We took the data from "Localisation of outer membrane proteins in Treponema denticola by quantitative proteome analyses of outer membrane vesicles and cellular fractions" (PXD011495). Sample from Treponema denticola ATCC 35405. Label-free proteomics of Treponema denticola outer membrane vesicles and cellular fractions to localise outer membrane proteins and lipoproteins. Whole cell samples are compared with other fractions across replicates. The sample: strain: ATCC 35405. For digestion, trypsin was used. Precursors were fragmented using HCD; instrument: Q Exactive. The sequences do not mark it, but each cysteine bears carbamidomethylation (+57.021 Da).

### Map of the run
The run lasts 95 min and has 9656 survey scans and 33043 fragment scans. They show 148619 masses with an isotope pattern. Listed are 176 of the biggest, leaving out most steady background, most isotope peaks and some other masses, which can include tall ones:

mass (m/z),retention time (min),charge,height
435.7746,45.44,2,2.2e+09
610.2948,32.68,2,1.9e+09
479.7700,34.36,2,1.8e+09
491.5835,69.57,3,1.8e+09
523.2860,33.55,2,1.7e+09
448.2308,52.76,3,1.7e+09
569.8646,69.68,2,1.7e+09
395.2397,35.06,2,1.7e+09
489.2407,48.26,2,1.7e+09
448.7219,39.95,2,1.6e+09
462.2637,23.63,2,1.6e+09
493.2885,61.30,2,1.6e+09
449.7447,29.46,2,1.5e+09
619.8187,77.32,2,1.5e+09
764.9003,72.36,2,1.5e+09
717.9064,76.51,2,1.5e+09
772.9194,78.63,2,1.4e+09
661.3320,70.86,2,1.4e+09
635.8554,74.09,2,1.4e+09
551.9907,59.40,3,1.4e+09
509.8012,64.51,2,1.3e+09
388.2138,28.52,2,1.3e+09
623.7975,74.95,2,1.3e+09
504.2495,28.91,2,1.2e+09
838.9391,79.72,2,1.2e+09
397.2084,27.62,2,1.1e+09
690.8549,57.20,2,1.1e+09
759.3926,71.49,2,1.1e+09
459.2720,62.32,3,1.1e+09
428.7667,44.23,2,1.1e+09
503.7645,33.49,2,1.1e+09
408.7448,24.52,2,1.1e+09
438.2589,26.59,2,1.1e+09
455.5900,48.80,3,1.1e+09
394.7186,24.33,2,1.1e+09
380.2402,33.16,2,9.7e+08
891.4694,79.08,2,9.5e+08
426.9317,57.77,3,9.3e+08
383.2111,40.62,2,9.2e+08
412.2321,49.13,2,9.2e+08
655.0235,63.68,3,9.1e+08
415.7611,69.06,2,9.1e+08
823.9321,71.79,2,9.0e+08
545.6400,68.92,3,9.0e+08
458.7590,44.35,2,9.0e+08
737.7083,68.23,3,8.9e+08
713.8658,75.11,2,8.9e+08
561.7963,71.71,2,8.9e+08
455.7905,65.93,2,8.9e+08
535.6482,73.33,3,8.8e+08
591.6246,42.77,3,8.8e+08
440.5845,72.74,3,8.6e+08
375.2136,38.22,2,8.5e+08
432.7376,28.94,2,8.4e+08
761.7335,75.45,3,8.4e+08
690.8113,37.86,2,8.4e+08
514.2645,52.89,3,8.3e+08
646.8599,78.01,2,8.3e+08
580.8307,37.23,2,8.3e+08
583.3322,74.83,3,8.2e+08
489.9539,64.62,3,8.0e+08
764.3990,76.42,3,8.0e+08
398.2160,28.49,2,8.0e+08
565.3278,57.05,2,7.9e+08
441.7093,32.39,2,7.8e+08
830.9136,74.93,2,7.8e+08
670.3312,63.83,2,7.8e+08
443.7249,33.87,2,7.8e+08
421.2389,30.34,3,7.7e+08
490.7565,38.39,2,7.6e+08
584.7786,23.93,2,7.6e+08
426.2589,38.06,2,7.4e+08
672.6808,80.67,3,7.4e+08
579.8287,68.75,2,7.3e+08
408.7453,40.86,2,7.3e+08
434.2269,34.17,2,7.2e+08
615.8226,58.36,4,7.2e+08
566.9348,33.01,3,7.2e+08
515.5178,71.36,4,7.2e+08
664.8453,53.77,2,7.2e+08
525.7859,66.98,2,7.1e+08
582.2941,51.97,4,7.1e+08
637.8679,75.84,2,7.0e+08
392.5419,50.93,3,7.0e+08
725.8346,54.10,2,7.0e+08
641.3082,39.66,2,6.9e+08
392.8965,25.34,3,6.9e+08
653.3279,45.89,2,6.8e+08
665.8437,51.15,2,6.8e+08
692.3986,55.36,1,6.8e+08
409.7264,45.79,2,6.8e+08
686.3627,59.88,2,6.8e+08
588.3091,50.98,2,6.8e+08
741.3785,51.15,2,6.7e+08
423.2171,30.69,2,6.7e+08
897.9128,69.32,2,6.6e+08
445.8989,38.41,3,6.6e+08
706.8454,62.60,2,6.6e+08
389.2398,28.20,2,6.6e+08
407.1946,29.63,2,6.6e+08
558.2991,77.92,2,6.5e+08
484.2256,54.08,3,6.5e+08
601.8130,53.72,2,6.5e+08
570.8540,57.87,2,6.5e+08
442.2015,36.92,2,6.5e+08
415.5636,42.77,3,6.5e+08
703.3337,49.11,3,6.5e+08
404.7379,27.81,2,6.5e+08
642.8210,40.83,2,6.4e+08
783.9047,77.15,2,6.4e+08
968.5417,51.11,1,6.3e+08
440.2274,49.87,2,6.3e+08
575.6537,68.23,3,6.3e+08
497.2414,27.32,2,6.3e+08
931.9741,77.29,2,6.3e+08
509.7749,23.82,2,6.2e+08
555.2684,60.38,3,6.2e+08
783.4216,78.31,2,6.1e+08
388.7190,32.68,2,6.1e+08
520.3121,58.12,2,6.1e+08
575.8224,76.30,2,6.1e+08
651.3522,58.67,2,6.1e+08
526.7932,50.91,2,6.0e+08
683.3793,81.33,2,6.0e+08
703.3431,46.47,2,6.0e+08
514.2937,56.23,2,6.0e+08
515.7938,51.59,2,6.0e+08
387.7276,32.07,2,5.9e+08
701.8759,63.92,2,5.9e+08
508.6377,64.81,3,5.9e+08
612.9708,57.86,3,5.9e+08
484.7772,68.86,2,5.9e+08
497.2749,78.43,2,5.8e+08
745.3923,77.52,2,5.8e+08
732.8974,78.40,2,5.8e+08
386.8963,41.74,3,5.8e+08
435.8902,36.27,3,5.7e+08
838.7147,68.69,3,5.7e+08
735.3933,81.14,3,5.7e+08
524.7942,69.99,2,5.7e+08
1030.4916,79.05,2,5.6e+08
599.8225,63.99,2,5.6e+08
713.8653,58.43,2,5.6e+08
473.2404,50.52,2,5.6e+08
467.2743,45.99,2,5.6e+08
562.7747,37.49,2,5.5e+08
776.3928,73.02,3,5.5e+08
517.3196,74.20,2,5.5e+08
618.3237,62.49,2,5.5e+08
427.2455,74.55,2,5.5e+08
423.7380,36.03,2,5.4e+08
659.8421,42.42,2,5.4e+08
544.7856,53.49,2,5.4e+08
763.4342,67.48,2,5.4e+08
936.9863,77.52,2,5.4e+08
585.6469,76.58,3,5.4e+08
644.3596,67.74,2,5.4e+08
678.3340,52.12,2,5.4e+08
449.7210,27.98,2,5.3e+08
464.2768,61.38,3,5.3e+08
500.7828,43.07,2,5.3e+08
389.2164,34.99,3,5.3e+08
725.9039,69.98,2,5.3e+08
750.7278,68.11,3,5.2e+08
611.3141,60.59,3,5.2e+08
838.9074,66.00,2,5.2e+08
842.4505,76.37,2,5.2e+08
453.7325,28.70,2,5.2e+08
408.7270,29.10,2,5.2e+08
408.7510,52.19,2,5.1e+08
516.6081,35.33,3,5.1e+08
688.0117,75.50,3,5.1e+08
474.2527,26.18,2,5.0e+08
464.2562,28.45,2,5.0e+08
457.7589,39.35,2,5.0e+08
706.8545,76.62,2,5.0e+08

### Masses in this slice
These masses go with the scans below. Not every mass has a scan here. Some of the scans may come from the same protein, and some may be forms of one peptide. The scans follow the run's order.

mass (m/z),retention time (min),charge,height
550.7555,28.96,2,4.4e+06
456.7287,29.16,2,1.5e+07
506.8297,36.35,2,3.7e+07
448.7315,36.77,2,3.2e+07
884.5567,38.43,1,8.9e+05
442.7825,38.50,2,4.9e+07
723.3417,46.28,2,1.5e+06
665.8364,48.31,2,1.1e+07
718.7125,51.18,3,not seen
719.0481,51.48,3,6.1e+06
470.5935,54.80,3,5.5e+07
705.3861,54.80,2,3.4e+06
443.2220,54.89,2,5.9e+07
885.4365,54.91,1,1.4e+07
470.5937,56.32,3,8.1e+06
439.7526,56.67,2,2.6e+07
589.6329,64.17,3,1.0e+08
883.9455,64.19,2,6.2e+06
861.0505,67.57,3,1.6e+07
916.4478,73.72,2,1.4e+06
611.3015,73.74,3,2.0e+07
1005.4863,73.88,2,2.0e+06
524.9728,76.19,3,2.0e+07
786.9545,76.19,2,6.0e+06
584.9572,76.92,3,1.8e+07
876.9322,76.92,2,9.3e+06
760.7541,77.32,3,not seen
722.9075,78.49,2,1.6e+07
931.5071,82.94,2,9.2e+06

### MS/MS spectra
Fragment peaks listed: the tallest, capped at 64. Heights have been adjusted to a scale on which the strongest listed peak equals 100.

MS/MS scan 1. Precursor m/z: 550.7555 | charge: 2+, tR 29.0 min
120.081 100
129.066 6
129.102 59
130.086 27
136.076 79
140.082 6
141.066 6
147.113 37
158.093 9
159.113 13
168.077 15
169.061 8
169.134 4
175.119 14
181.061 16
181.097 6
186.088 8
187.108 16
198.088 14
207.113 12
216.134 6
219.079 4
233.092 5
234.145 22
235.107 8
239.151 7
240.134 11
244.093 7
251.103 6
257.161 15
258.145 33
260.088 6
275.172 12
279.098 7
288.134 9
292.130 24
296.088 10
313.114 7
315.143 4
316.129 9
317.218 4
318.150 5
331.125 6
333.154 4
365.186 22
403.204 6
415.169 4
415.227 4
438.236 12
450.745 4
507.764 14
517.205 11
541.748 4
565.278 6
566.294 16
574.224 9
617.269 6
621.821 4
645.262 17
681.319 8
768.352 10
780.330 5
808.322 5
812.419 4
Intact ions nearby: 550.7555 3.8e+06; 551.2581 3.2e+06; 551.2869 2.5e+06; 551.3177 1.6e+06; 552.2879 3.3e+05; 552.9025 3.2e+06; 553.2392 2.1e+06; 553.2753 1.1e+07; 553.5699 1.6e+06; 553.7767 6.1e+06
Possible identities:
- QGFSDGAYQK (prob. 99%)
From: Conserved domain protein (TDE_0948, Q73P51)
Peak assignments:
y1 147.113
y2 275.172
y3 438.236
y5 566.294
y6 681.319
y7 768.352
b2 186.088
b3 333.154
y1-H2O 129.102
y1-NH3 130.086
y2-H2O 257.161
y2-NH3 258.145
b2-H2O 168.077
b2-NH3 169.061
b3-H2O 315.143
b3-NH3 316.129
b5-H2O 517.205
b6-H2O 574.224
b7-H2O 645.262
b8-H2O 808.322
a2 158.093
precursor-H2O^2+ 541.748
internal GA 129.066
internal FS-CO 207.113
internal FS 235.107
internal DGA 244.093
internal SDG 260.088
internal YQ 292.130
internal SDGA 331.125
F immonium 120.081
Y immonium 136.076

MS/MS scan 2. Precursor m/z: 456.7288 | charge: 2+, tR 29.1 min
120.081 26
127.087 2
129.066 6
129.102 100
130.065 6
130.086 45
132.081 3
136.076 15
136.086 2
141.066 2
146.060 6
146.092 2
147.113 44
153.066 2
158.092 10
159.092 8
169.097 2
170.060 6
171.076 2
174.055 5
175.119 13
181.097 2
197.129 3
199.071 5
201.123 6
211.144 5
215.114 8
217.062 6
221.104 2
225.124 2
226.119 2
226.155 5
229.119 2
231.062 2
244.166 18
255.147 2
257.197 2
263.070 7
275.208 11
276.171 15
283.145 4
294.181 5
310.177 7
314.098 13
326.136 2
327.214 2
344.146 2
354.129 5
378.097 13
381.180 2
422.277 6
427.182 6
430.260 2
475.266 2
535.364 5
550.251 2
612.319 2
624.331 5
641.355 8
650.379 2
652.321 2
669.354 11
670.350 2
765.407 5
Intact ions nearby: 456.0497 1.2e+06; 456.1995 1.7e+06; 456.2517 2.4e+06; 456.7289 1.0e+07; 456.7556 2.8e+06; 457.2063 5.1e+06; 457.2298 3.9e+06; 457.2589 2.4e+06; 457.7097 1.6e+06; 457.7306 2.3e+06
Possible identities:
- M[Oxidation]DDLFKK (prob. 99%)
From: Acyl carrier protein (acpP, Q73NX6)
Peak assignments:
y1 147.113
y2 275.208
y3 422.277
y4 535.364
y6 765.407
b2 263.070
b3 378.097
y1-H2O 129.102
y1-NH3 130.086
y2-H2O 257.197
b2-CH4SO 199.071
b3-CH4SO 314.098
b4-CH4SO 427.182
internal DDL 344.146
F immonium 120.081

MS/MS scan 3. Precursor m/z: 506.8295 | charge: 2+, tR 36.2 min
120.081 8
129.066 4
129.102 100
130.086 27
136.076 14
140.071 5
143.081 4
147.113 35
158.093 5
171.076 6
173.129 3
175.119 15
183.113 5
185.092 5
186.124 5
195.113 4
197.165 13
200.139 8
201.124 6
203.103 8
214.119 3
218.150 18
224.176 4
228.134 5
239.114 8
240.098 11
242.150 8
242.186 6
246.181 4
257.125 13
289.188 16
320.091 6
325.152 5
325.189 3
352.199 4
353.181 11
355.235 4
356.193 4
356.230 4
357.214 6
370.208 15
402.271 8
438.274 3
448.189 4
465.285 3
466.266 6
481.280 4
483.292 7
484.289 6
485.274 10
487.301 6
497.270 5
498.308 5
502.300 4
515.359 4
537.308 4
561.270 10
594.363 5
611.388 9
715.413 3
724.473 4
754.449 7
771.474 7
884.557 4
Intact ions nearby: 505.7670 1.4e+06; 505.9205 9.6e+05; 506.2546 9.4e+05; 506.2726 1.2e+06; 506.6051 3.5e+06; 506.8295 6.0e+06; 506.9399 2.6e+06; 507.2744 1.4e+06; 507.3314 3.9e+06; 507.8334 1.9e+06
Possible identities:
- KIQQLIAAK (prob. 99%)
From: Acyl carrier protein (acpP, Q73NX6)
Peak assignments:
y1 147.113
y2 218.150
y3 289.188
y4 402.271
y5 515.359
y7 771.474
y8 884.557
b2 242.186
b4 498.308
b5 611.388
b6 724.473
y1-H2O 129.102
y1-NH3 130.086
y2-H2O 200.139
y2-NH3 201.124
y7-NH3 754.449
b2-H2O 224.176
b4-NH3 481.280
b5-NH3 594.363
internal QLI 355.235
internal IQQ 370.208
internal IQQL 483.292

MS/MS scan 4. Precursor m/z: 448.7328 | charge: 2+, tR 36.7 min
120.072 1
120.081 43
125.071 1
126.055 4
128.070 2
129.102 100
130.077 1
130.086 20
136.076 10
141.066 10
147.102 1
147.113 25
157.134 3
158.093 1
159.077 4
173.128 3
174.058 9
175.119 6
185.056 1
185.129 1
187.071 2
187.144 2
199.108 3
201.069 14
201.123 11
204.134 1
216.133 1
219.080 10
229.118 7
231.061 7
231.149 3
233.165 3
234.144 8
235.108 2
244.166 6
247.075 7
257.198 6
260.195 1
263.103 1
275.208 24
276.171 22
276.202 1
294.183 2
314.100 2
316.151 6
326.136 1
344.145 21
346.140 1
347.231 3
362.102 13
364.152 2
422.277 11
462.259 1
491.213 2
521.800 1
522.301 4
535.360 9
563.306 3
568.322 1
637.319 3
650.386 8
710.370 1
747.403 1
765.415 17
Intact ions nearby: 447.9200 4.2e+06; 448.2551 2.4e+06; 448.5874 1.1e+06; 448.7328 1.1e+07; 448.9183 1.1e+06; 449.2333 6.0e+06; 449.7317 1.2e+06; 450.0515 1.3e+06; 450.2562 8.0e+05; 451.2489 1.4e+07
Against scan 2, the neutral mass is about 15.99 Da lighter. Shared peaks include that scan's y1, y2, y3, y4 and y6. Shifted by that mass: scan 2's b2 to 247.075, b3 to 362.102.
Possible identities:
- MDDLFKK (prob. 99%)
From: Acyl carrier protein (acpP, Q73NX6)
Peak assignments:
y1 147.113
y2 275.208
y3 422.277
y4 535.360
y5 650.386
y6 765.415
b2 247.075
b3 362.102
y1-H2O 129.102
y1-NH3 130.086
y2-H2O 257.198
y6-H2O 747.403
a2 219.080
internal DDL 344.145
internal DDLF 491.213
F immonium 120.081

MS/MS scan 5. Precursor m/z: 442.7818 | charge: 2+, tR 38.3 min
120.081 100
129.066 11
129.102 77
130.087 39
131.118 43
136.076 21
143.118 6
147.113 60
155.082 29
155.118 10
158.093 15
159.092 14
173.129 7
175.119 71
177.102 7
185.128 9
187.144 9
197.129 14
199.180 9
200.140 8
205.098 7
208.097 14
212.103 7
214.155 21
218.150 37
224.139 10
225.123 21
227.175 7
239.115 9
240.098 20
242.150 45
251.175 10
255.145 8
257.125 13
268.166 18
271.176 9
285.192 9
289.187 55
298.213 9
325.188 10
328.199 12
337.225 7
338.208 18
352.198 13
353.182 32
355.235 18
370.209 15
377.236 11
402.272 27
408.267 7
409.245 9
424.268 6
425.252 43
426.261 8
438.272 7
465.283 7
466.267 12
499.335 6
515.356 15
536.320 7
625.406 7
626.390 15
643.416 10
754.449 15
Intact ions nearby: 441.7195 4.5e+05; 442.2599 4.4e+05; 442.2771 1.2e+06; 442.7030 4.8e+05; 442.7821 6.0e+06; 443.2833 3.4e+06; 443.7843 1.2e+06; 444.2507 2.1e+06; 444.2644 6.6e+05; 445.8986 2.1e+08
Relative to scan 3, this peptide measures about 128.10 Da lighter. Shared peaks include scan 3's y1, y2, y3, y4 and y5. Shifted by that mass: scan 3's b4 to 370.209 (b3 here).
Possible identities:
- IQQLIAAK (prob. 99%)
From: Acyl carrier protein (acpP, Q73NX6)
Peak assignments:
y1 147.113
y2 218.150
y3 289.187
y4 402.272
y5 515.356
y6 643.416
b2 242.150
b3 370.209
y1-H2O 129.102
y1-NH3 130.087
y2-H2O 200.140
y3-H2O 271.176
y6-NH3 626.390
y7-NH3 754.449
b2-H2O 224.139
b2-NH3 225.123
b3-H2O 352.198
b3-NH3 353.182
b4-H2O 465.283
b4-NH3 466.267
a2 214.155
internal LIA 298.213
internal QLI 355.235

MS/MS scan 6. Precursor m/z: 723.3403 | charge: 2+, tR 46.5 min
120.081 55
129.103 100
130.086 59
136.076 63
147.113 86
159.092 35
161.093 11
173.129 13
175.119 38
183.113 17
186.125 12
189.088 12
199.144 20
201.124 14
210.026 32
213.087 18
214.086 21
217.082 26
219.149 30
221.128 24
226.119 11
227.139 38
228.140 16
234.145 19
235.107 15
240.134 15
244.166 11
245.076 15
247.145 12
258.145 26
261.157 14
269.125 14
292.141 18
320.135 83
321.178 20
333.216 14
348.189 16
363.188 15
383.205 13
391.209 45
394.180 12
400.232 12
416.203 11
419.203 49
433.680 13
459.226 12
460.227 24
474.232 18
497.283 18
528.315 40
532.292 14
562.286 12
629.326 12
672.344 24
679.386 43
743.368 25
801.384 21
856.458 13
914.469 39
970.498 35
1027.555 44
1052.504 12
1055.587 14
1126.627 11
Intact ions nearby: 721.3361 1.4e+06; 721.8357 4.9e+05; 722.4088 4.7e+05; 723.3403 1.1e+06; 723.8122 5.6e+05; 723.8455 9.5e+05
Possible identities: no peptide assigned

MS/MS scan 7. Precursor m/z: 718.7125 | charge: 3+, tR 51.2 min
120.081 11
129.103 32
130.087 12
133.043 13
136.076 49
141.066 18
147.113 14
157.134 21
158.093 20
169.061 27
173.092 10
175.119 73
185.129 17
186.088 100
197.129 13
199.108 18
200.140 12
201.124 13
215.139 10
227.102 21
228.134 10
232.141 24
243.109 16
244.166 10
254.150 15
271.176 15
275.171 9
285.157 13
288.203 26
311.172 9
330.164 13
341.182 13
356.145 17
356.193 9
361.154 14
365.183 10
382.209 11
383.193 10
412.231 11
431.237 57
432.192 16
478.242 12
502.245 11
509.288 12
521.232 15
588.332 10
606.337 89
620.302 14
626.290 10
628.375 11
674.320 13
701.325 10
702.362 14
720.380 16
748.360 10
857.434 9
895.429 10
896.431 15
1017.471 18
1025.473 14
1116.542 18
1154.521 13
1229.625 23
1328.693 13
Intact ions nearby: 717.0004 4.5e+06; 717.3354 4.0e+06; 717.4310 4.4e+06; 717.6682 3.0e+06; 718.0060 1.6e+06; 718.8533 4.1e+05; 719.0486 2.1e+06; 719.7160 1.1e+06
Possible identities:
- ANITAAGNLVLVCHNPPHGAK (prob. 99%)
From: Serine/threonine protein phosphatase family protein (TDE_2514, Q73JU7)
Peak assignments:
y1 147.113
y3 275.171
y4 412.231
y5 509.288
y6 606.337
y7 720.380
y8 857.434
y9 1017.471
y10 1116.542
y11 1229.625
y12 1328.693
b2 186.088
y1-H2O 129.103
y1-NH3 130.087
y2-H2O 200.140
y2-NH3 201.124
b2-NH3 169.061
b4-H2O 382.209
b4-NH3 383.193
a2 158.093
a3 271.176
internal AGN 243.109
internal GNL 285.157
internal AGNL 356.193
C(cam) immonium 133.043
Likely also present: LAPEEFQVSSDGR (2+, m/z 717.85): y1 175.119, b2 185.129, y2 232.141, y5 521.232, y6 620.302, y7 748.360, y8 895.429

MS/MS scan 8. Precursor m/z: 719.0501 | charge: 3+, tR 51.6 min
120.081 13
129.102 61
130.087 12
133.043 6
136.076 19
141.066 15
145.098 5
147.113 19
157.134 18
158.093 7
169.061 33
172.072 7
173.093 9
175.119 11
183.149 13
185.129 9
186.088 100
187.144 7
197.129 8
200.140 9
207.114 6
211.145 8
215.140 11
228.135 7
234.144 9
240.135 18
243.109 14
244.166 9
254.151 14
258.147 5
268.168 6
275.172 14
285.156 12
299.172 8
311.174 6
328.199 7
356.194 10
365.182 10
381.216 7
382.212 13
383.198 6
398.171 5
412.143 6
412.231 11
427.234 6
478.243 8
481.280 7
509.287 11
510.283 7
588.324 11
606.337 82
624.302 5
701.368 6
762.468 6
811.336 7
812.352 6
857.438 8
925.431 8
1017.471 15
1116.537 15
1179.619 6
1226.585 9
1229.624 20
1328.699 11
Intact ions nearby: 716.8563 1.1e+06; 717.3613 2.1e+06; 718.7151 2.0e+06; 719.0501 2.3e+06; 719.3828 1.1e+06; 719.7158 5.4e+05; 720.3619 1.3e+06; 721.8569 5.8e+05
Possible identities:
- ANITAAGNLVLVCHNPPHGAK via the M+1 peak (prob. 98%)
From: Serine/threonine protein phosphatase family protein (TDE_2514, Q73JU7)
Peak assignments:
y1 147.113
y3 275.172
y4 412.231
y5 509.287
y6 606.337
y8 857.438
y9 1017.471
y10 1116.537
y11 1229.624
y12 1328.699
b2 186.088
b3 299.172
y1-H2O 129.102
y1-NH3 130.087
y2-H2O 200.140
y3-NH3 258.147
b2-NH3 169.061
b4-H2O 382.212
b4-NH3 383.198
a2 158.093
internal TA-CO 145.098
internal GN 172.072
internal TA 173.093
internal IT-CO 187.144
internal IT-H2O 197.129
internal IT 215.140
internal NI 228.135
internal AGN 243.109
internal GNL 285.156
internal AGNL 356.194
internal CHN 412.143
C(cam) immonium 133.043

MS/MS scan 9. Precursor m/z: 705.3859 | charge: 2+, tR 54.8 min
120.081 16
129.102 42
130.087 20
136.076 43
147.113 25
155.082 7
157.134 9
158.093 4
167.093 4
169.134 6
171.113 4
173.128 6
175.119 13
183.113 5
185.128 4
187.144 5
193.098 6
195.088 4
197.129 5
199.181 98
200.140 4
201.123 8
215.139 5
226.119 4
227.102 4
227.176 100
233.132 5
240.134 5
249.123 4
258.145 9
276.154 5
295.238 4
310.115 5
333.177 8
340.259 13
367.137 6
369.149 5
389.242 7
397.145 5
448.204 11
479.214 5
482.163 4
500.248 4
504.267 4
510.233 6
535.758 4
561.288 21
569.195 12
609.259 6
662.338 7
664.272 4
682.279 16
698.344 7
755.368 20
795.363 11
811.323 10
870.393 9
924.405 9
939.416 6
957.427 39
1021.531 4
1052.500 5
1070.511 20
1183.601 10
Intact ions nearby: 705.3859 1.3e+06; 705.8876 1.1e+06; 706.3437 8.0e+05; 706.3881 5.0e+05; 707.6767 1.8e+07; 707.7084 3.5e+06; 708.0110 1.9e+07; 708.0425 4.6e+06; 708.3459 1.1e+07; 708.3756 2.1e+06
Possible identities:
- LLIISDGHGDLEK (prob. 99%)
From: Serine/threonine protein phosphatase family protein (TDE_2514, Q73JU7)
Peak assignments:
y1 147.113
y2 276.154
y3 389.242
y4 504.267
y5 561.288
y6 698.344
y7 755.368
y8 870.393
y9 957.427
y9^2+ 479.214
y10 1070.511
y10^2+ 535.758
y11 1183.601
b2 227.176
b3 340.259
b10 1021.531
y1-H2O 129.102
y1-NH3 130.087
y2-H2O 258.145
y9-H2O 939.416
y10-H2O 1052.500
a2 199.181
internal GH-CO 167.093
internal IS-CO 173.128
internal IS-H2O 183.113
internal GH 195.088
internal IS 201.123
internal DGH 310.115
internal DGHG 367.137
internal SDGH 397.145

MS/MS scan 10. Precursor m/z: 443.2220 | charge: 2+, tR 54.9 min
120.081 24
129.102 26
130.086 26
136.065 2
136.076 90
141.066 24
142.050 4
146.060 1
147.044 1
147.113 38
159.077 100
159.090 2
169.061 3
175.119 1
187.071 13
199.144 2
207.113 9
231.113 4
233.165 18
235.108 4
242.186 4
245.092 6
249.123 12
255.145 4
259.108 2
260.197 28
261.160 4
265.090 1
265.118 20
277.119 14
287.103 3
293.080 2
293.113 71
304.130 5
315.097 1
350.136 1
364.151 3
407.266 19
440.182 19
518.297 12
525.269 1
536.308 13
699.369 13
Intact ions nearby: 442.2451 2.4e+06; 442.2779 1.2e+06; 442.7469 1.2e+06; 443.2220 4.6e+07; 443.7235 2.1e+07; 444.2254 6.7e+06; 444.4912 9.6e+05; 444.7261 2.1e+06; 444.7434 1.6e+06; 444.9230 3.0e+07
Possible identities:
- DAYEFIK (prob. 98%)
From: Acyl carrier protein (acpP, Q73NX6)
Peak assignments:
y1 147.113
y2 260.197
y3 407.266
y4 536.308
y5 699.369
b2 187.071
b3 350.136
y1-H2O 129.102
y1-NH3 130.086
y2-H2O 242.186
y4-H2O 518.297
b2-H2O 169.061
a2 159.077
internal AY-CO 207.113
internal FI-CO 233.165
internal AY 235.108
internal EF-CO 249.123
internal EF-H2O 259.108
internal FI 261.160
internal YE-CO 265.118
internal EF 277.119
internal YE 293.113
internal AYE 364.151
internal YEF 440.182
F immonium 120.081
Y immonium 136.076

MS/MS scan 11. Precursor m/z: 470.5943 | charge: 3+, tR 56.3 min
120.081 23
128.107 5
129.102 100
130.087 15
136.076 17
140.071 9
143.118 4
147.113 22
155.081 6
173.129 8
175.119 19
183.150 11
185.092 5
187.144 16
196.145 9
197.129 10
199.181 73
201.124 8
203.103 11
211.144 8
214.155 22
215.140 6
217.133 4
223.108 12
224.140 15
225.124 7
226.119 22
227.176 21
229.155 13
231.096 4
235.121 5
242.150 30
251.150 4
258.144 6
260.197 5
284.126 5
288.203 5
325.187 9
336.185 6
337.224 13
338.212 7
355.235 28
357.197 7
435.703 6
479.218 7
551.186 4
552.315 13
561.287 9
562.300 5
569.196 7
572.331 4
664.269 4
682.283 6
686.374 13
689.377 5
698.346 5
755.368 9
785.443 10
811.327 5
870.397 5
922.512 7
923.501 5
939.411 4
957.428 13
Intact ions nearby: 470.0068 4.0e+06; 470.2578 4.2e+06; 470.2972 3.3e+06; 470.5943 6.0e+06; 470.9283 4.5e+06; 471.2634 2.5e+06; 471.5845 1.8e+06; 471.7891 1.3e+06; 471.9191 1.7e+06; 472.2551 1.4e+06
Same neutral mass as scan 9, in a different charge state. The peaks in common include scan 9's b2, y1, y5, y6, y7, y8, y9 and y9^2+.
Possible identities:
- LLIISDGHGDLEK (prob. 99%)
From: Serine/threonine protein phosphatase family protein (TDE_2514, Q73JU7)
Peak assignments:
y1 147.113
y5 561.287
y6 698.346
y7 755.368
y8 870.397
y8^2+ 435.703
y9 957.428
y9^2+ 479.218
b2 227.176
y1-H2O 129.102
y1-NH3 130.087
y2-H2O 258.144
y9-H2O 939.411
a2 199.181

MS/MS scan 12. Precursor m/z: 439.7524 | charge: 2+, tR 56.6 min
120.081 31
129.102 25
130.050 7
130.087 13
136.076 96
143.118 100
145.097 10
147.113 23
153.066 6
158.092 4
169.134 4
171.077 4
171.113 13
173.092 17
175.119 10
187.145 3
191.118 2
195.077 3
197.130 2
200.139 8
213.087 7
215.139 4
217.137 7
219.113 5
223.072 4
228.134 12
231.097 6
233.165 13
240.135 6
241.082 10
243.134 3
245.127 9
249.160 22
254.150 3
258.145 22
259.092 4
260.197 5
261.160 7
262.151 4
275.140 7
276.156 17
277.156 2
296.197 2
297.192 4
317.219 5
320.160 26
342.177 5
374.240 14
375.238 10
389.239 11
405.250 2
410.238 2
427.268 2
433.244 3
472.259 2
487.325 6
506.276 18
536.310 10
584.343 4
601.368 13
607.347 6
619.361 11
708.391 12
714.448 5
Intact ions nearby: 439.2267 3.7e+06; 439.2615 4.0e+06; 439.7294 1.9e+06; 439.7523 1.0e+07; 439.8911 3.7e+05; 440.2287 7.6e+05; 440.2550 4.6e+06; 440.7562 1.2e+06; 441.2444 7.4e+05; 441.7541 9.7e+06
Possible identities:
- GITAFIEK (prob. 99%)
From: Serine/threonine protein phosphatase family protein (TDE_2514, Q73JU7)
Peak assignments:
y1 147.113
y2 276.156
y3 389.239
y4 536.310
y5 607.347
y6 708.391
b2 171.113
y1-H2O 129.102
y1-NH3 130.087
y2-H2O 258.145
b3-H2O 254.150
b5-H2O 472.259
a2 143.118
internal TAF 320.160
internal ITAF 433.244
F immonium 120.081

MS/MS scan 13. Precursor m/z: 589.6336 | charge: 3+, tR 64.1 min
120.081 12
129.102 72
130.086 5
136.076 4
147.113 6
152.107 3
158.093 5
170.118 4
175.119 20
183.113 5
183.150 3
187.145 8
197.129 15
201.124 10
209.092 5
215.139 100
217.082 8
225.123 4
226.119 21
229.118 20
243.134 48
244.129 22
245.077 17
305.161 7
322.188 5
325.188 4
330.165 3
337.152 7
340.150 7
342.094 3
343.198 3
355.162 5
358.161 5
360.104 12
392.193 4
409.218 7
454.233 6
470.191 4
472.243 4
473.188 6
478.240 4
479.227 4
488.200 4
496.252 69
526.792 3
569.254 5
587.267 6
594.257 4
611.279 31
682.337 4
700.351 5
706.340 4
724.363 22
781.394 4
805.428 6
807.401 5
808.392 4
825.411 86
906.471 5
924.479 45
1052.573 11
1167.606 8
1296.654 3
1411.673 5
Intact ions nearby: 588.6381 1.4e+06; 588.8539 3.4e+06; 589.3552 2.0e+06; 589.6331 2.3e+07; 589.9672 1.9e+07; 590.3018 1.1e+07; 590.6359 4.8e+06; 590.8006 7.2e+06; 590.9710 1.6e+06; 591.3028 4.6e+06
Possible identities:
- LEIDEDKVTLDSSFR (prob. 99%)
From: Acyl carrier protein (acpP, Q73NX6)
Peak assignments:
y1 175.119
y2 322.188
y3 409.218
y4 496.252
y5 611.279
y6 724.363
y7 825.411
y8 924.479
y9 1052.573
y9^2+ 526.792
y10 1167.606
y11 1296.654
y12 1411.673
y12^2+ 706.340
b2 243.134
y1-NH3 158.093
y2-NH3 305.161
y3-NH3 392.193
y4-H2O 478.240
y4-NH3 479.227
y5-NH3 594.257
y7-H2O 807.401
y8-H2O 906.471
y8-NH3^2+ 454.233
b2-H2O 225.123
a2 215.139
internal VT-H2O 183.113
internal VT 201.124
internal DE-CO 217.082
internal ID 229.118
internal DK 244.129
internal DE 245.077
internal TLD 330.165
internal EID-H2O 340.150
internal DED-H2O 342.094
internal DKV 343.198
internal EID 358.161
internal DED 360.104
internal EDKV 472.243
internal IDED 473.188
internal DEDK 488.200
F immonium 120.081

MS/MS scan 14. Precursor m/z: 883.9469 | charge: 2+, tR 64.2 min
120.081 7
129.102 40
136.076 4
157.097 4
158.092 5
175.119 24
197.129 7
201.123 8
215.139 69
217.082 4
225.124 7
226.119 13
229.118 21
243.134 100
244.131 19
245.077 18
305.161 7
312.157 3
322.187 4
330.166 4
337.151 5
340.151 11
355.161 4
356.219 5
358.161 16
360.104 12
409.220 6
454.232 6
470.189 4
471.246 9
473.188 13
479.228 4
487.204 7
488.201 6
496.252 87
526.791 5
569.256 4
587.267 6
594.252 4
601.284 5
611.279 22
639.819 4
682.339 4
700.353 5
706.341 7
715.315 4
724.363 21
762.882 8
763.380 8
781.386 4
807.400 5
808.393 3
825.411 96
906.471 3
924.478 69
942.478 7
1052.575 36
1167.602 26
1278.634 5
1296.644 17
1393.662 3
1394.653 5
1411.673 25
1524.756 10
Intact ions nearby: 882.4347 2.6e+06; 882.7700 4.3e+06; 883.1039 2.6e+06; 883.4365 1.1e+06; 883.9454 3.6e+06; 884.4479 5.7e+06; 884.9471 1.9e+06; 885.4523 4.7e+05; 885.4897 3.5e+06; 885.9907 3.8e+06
The same neutral mass as scan 13, at another charge and at about the same time. The peaks in common include scan 13's y7, y8, y9, y9^2+, y10, y11, y12 and y12^2+.
Possible identities:
- LEIDEDKVTLDSSFR (prob. 99%)
From: Acyl carrier protein (acpP, Q73NX6)
Peak assignments:
y1 175.119
y2 322.187
y3 409.220
y4 496.252
y5 611.279
y6 724.363
y7 825.411
y8 924.478
y9 1052.575
y9^2+ 526.791
y10 1167.602
y11 1296.644
y12 1411.673
y12^2+ 706.341
y13 1524.756
y13^2+ 762.882
b2 243.134
b3 356.219
b4 471.246
b6 715.315
b8 942.478
y1-NH3 158.092
y2-NH3 305.161
y4-NH3 479.228
y5-NH3 594.252
y7-H2O 807.400
y8-H2O 906.471
y8-NH3^2+ 454.232
y11-H2O 1278.634
y11-H2O^2+ 639.819
y12-H2O 1393.662
y12-NH3 1394.653
b2-H2O 225.124
a2 215.139
internal VT 201.123
internal DE-CO 217.082
internal ID 229.118
internal DK 244.131
internal DE 245.077
internal TLD-H2O 312.157
internal TLD 330.166
internal EID-H2O 340.151
internal EID 358.161
internal DED 360.104
internal IDED 473.188
internal EIDE 487.204
internal DEDK 488.201
F immonium 120.081
y13^2+ iso1 763.380

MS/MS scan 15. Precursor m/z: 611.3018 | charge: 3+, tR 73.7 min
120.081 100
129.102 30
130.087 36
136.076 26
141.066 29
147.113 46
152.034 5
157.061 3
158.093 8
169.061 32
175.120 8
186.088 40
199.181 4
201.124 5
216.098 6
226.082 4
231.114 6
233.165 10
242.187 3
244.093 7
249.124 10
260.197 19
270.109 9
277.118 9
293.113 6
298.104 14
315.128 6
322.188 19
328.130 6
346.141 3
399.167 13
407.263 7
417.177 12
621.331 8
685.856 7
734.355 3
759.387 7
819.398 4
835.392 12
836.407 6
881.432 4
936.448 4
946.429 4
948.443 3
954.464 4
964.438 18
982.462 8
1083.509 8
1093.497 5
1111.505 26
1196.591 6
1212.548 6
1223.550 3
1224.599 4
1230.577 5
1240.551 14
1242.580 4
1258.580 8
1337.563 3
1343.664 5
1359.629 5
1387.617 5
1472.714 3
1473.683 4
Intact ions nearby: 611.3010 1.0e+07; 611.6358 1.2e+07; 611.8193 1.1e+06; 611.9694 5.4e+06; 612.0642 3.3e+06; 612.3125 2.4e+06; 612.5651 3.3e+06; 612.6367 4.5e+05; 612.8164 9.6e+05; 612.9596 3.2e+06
Compared with scan 10, the neutral mass is about 946.45 Da heavier. Shared peaks include that scan's y1, y2 and y3.
Possible identities:
- ANEFETVRDAYEFIK (prob. 99%)
From: Acyl carrier protein (acpP, Q73NX6)
Peak assignments:
y1 147.113
y2 260.197
y3 407.263
y10^2+ 621.331
y11^2+ 685.856
y12^2+ 759.387
b2 186.088
b3 315.128
y1-H2O 129.102
y1-NH3 130.087
y2-H2O 242.187
b2-NH3 169.061
b3-NH3 298.104
a2 158.093
internal TV 201.124
internal NE-CO 216.098
internal NE-H2O 226.082
internal NE 244.093
internal EF-CO 249.124
internal EF 277.118
internal YE 293.113
F immonium 120.081
Y immonium 136.076

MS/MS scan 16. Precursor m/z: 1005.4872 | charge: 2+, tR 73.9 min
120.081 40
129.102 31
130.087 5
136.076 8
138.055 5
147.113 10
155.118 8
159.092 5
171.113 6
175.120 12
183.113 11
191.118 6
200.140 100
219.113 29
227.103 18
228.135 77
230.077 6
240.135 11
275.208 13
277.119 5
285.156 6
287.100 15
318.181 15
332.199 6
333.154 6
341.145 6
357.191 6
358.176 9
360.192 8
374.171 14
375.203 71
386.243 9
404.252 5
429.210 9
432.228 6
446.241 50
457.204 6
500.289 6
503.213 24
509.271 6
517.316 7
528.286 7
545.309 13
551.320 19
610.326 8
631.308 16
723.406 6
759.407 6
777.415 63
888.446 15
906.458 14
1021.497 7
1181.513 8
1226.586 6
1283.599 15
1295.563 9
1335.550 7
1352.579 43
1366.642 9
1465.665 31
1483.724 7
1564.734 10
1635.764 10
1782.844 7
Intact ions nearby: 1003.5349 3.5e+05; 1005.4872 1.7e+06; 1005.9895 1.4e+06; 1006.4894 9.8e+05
Possible identities:
- NIFAVLGNCDEPEFEKK (prob. 99%)
From: Serine/threonine protein phosphatase family protein (TDE_2514, Q73JU7)
Peak assignments:
y1 147.113
y2 275.208
y3 404.252
y4 551.320
y6 777.415
y7 906.458
y9 1181.513
y10 1295.563
y11 1352.579
y12 1465.665
y13 1564.734
y14 1635.764
y15 1782.844
b2 228.135
b3 375.203
b4 446.241
b5 545.309
y1-H2O 129.102
y1-NH3 130.087
y3-H2O 386.243
y6-H2O 759.407
y7-H2O 888.446
y11-NH3 1335.550
b3-H2O 357.191
b3-NH3 358.176
b4-NH3 429.210
b5-NH3 528.286
a2 200.140
a5 517.316
internal AV 171.113
internal FA-CO 191.118
internal FA 219.113
internal EP 227.103
internal EF 277.119
internal LGN 285.156
internal FAV 318.181
internal IFA 332.199
internal PEF 374.171
internal EPEF 503.213
internal PEFEK 631.308
F immonium 120.081

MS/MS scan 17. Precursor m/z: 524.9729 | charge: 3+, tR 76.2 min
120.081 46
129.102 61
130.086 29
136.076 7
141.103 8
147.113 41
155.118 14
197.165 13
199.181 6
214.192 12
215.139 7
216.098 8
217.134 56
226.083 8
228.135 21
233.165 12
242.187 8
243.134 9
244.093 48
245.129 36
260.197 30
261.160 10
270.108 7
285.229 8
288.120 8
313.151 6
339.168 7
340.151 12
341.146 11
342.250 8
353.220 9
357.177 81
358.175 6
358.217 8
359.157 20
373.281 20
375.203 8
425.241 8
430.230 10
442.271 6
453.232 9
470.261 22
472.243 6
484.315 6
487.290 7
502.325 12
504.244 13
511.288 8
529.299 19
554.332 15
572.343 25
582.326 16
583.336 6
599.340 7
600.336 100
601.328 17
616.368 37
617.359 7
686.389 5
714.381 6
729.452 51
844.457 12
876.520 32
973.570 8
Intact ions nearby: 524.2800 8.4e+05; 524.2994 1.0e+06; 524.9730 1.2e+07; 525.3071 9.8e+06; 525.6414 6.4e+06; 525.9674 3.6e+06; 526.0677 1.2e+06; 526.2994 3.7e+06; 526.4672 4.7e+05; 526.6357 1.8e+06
Possible identities:
- KIETGAPFLNELLK (prob. 99%)
From: Serine/threonine protein phosphatase family protein (TDE_2514, Q73JU7)
Peak assignments:
y1 147.113
y2 260.197
y3 373.281
y4 502.325
y5 616.368
y6 729.452
y7 876.520
y8 973.570
y8^2+ 487.290
b2 242.187
b5 529.299
b6 600.336
b8 844.457
y1-H2O 129.102
y1-NH3 130.086
y4-H2O 484.315
y5-NH3 599.340
b3-H2O 353.220
b5-H2O 511.288
b6-H2O 582.326
a2 214.192
a6 572.343
internal IE-CO 215.139
internal NE-CO 216.098
internal PF-CO 217.134
internal NE-H2O 226.083
internal LN 228.135
internal FL-CO 233.165
internal IE 243.134
internal NE 244.093
internal PF 245.129
internal FL 261.160
internal ETG-H2O 270.108
internal ETG 288.120
internal LNE-H2O 339.168
internal LNE 357.177
internal ETGA 359.157
internal FLN 375.203
internal LNEL 470.261
internal FLNE 504.244
internal PFLNEL 714.381
F immonium 120.081

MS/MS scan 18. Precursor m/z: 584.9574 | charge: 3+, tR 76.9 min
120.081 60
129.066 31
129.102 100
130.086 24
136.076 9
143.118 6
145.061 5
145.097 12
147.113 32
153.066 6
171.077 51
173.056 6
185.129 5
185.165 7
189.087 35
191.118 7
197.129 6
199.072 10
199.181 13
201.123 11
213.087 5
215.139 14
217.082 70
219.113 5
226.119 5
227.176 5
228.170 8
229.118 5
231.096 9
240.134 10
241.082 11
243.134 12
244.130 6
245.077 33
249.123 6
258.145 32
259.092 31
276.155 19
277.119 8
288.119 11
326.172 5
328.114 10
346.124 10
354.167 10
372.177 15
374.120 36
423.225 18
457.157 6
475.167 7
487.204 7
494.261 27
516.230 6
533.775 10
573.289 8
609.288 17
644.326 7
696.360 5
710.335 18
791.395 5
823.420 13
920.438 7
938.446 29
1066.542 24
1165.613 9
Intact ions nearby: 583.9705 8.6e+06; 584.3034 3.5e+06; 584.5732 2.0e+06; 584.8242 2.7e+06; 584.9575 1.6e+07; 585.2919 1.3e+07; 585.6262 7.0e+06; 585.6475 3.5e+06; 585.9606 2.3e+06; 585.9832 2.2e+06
Possible identities:
- TDEELVKDLTDAFEK (prob. 99%)
From: Serine/threonine protein phosphatase family protein (TDE_2514, Q73JU7)
Peak assignments:
y1 147.113
y2 276.155
y3 423.225
y4 494.261
y5 609.288
y6 710.335
y7 823.420
y8 938.446
y9 1066.542
y9^2+ 533.775
y10 1165.613
b2 217.082
b3 346.124
b4 475.167
y1-H2O 129.102
y1-NH3 130.086
y2-H2O 258.145
y8-H2O 920.438
b2-H2O 199.072
b3-H2O 328.114
b4-H2O 457.157
a2 189.087
internal AF-CO 191.118
internal LT-H2O 197.129
internal DL-CO 201.123
internal LT 215.139
internal AF 219.113
internal VK 228.170
internal DL 229.118
internal EE-CO 231.096
internal EE-H2O 241.082
internal EL 243.134
internal KD 244.130
internal DE 245.077
internal FE-CO 249.123
internal EE 259.092
internal FE 277.119
internal TDA 288.119
internal EEL-H2O 354.167
internal EEL 372.177
internal DEE 374.120
internal DEEL 487.204
F immonium 120.081

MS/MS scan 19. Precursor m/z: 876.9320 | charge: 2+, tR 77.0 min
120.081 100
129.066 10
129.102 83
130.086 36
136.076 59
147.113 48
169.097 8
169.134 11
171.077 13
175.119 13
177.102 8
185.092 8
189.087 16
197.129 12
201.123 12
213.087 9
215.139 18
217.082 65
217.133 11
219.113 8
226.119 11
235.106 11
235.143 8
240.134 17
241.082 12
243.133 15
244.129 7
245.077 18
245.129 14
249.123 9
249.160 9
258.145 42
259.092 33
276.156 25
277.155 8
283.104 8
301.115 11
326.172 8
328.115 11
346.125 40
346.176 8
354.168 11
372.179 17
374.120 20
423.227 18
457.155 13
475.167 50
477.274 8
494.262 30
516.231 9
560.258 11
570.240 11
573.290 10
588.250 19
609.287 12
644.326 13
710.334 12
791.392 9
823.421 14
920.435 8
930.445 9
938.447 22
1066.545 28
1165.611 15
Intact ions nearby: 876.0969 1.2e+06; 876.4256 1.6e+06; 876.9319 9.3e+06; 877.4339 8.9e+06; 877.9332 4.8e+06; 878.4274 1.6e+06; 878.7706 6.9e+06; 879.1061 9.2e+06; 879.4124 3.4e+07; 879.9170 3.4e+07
Same neutral mass as scan 18, in a different charge state and at about the same time. Shared peaks include scan 18's y3, y4, y5, y6, y7, y8, y9 and y10.
Possible identities:
- TDEELVKDLTDAFEK (prob. 99%)
From: Serine/threonine protein phosphatase family protein (TDE_2514, Q73JU7)
Peak assignments:
y1 147.113
y2 276.156
y3 423.227
y4 494.262
y5 609.287
y6 710.334
y7 823.421
y8 938.447
y9 1066.545
y10 1165.611
b2 217.082
b3 346.125
b4 475.167
b5 588.250
b8 930.445
y1-H2O 129.102
y1-NH3 130.086
y2-H2O 258.145
y8-H2O 920.435
b3-H2O 328.115
b4-H2O 457.155
b5-H2O 570.240
a2 189.087
a5 560.258
internal LT-H2O 197.129
internal LT 215.139
internal AF 219.113
internal EE-H2O 241.082
internal EL 243.133
internal KD 244.129
internal DE 245.077
internal EE 259.092
internal EEL-H2O 354.168
internal EEL 372.179
internal DEE 374.120
F immonium 120.081

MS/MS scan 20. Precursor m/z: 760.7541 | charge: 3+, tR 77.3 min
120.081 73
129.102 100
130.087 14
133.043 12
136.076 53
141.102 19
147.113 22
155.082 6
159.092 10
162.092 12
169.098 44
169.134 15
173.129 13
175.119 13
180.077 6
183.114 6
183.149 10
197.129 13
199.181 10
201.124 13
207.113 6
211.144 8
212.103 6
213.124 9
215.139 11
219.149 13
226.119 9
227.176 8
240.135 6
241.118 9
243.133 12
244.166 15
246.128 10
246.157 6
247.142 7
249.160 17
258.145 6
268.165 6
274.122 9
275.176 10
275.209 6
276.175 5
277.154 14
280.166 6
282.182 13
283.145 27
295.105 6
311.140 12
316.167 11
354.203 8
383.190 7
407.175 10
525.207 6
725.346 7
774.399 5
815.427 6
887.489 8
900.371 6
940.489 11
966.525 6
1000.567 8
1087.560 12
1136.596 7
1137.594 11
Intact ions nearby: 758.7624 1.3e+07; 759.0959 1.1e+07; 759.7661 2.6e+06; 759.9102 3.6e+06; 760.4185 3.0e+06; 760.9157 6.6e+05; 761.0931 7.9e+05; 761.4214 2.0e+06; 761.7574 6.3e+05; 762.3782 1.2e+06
Possible identities:
- IKPVADGVDALIFGGDFAAFKK via the M+1 peak (prob. 60%)
From: Serine/threonine protein phosphatase family protein (TDE_2514, Q73JU7), if the peptide is right
Peak assignments:
y1 147.113
y2 275.209
y9 940.489
y10 1087.560
b10 966.525
y1-H2O 129.102
y1-NH3 130.087
b4-NH3^2+ 211.144
F immonium 120.081

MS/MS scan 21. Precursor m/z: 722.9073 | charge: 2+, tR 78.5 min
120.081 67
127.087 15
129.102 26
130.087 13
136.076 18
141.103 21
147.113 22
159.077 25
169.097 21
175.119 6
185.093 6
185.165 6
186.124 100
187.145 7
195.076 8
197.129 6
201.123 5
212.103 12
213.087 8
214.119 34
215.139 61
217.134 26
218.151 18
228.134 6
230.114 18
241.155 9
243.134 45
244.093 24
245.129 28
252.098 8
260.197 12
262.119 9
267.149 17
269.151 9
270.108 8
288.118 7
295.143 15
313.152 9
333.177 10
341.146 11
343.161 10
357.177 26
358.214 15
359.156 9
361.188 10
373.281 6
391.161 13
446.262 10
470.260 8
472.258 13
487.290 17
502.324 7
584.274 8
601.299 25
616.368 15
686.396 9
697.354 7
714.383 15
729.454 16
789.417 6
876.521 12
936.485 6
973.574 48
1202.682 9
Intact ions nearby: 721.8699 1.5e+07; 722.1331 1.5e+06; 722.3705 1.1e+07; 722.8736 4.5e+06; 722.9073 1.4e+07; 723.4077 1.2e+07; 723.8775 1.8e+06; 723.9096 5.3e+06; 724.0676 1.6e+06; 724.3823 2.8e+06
Relative to scan 17, the neutral mass is about 128.10 Da lighter. Recurring here: scan 17's y2, y3, y4, y5, y6, y7, y8 and y8^2+.
Possible identities:
- IETGAPFLNELLK (prob. 99%)
From: Serine/threonine protein phosphatase family protein (TDE_2514, Q73JU7)
Peak assignments:
y1 147.113
y2 260.197
y3 373.281
y4 502.324
y5 616.368
y6 729.454
y7 876.521
y8 973.574
y8^2+ 487.290
y11 1202.682
b2 243.134
y1-H2O 129.102
y1-NH3 130.087
a2 215.139
internal TGA-H2O 212.103
internal TGA 230.114
internal ETG-H2O 270.108
internal ETG 288.118
internal LNE 357.177
internal PFL 358.214
internal ETGA 359.156
internal LNEL 470.260
internal PFLN 472.258
internal PFLNE 601.299
internal PFLNEL 714.383
F immonium 120.081

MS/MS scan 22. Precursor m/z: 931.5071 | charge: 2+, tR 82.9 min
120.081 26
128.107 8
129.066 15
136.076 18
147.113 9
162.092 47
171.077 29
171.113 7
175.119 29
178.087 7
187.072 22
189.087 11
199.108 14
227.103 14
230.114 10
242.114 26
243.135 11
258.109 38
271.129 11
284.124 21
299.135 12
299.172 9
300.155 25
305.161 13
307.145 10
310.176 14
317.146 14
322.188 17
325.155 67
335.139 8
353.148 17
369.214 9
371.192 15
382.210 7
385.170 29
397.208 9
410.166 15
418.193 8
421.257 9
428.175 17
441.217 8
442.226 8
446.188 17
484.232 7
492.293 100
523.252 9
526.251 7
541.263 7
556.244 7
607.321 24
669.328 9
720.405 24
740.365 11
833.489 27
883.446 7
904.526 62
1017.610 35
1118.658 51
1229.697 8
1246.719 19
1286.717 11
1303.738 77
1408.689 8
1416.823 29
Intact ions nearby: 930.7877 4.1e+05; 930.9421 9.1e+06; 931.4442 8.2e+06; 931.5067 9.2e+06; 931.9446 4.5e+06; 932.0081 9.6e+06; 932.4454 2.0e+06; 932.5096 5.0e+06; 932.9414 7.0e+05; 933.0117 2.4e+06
Possible identities:
- STAGELGQTIALLDAVFR (prob. 99%)
From: Uncharacterized protein (TDE_1018, Q73NY3)
Peak assignments:
y1 175.119
y2 322.188
y3 421.257
y4 492.293
y5 607.321
y6 720.405
y7 833.489
y8 904.526
y9 1017.610
y10 1118.658
y11 1246.719
y12 1303.738
y13 1416.823
b2 189.087
b4 317.146
b5 446.188
y2-NH3 305.161
y11-NH3 1229.697
y12-NH3 1286.717
b2-H2O 171.077
b3-H2O 242.114
b4-H2O 299.135
b5-H2O 428.175
b6-H2O 541.263
a5 418.193
internal AG 129.066
internal LG 171.113
internal GE 187.072
internal QT 230.114
internal EL 243.135
internal AGE 258.109
internal LGQ 299.172
internal GEL 300.155
internal AGEL 371.192
F immonium 120.081

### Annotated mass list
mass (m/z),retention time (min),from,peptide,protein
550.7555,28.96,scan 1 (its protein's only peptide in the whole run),QGFSDGAYQK,Conserved domain protein (Q73P51) (rests on one peptide)
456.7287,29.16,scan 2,M[Oxidation]DDLFKK,acpP
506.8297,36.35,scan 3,KIQQLIAAK,acpP
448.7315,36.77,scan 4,MDDLFKK,acpP
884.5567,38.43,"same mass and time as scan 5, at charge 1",IQQLIAAK,acpP
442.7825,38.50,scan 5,IQQLIAAK,acpP
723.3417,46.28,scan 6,no label,-
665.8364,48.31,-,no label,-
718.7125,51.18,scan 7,ANITAAGNLVLVCHNPPHGAK,Serine/threonine protein phosphatase family protein (Q73JU7)
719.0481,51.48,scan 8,ANITAAGNLVLVCHNPPHGAK via the M+1 peak,Serine/threonine protein phosphatase family protein (Q73JU7)
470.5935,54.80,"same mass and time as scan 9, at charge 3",LLIISDGHGDLEK,Serine/threonine protein phosphatase family protein (Q73JU7)
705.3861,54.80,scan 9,LLIISDGHGDLEK,Serine/threonine protein phosphatase family protein (Q73JU7)
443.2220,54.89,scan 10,DAYEFIK,acpP
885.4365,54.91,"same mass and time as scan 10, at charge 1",DAYEFIK,acpP
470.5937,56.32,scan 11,LLIISDGHGDLEK,Serine/threonine protein phosphatase family protein (Q73JU7)
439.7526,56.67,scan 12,GITAFIEK,Serine/threonine protein phosphatase family protein (Q73JU7)
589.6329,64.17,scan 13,LEIDEDKVTLDSSFR,acpP
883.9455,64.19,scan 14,LEIDEDKVTLDSSFR,acpP
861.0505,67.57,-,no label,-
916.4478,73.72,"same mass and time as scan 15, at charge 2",ANEFETVRDAYEFIK,acpP
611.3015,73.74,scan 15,ANEFETVRDAYEFIK,acpP
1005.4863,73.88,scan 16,NIFAVLGNCDEPEFEKK,Serine/threonine protein phosphatase family protein (Q73JU7)
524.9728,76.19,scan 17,KIETGAPFLNELLK,Serine/threonine protein phosphatase family protein (Q73JU7)
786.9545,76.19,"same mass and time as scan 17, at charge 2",KIETGAPFLNELLK,Serine/threonine protein phosphatase family protein (Q73JU7)
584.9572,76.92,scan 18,TDEELVKDLTDAFEK,Serine/threonine protein phosphatase family protein (Q73JU7)
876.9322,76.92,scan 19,TDEELVKDLTDAFEK,Serine/threonine protein phosphatase family protein (Q73JU7)
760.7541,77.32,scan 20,IKPVADGVDALIFGGDFAAFKK via the M+1 peak (uncertain),"Serine/threonine protein phosphatase family protein (Q73JU7), if the peptide is right"
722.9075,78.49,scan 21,IETGAPFLNELLK,Serine/threonine protein phosphatase family protein (Q73JU7)
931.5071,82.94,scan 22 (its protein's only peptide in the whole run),STAGELGQTIALLDAVFR,Uncharacterized protein (Q73NY3) (rests on one peptide)

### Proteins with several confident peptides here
- Scans 2, 3, 4, 5, 10, 13, 14 and 15: 6 peptides of Acyl carrier protein (acpP, Q73NX6). These scans cover residues 1-30 and 60-74 of its 78 residues.
- Scans 7, 8, 9, 11, 12, 16, 17, 18, 19 and 21: 7 peptides of Serine/threonine protein phosphatase family protein (TDE_2514, Q73JU7). These scans cover residues 3-15, 40-53, 57-73, 111-146 and 160-167 of its 225 residues. Scan 20 may belong here too.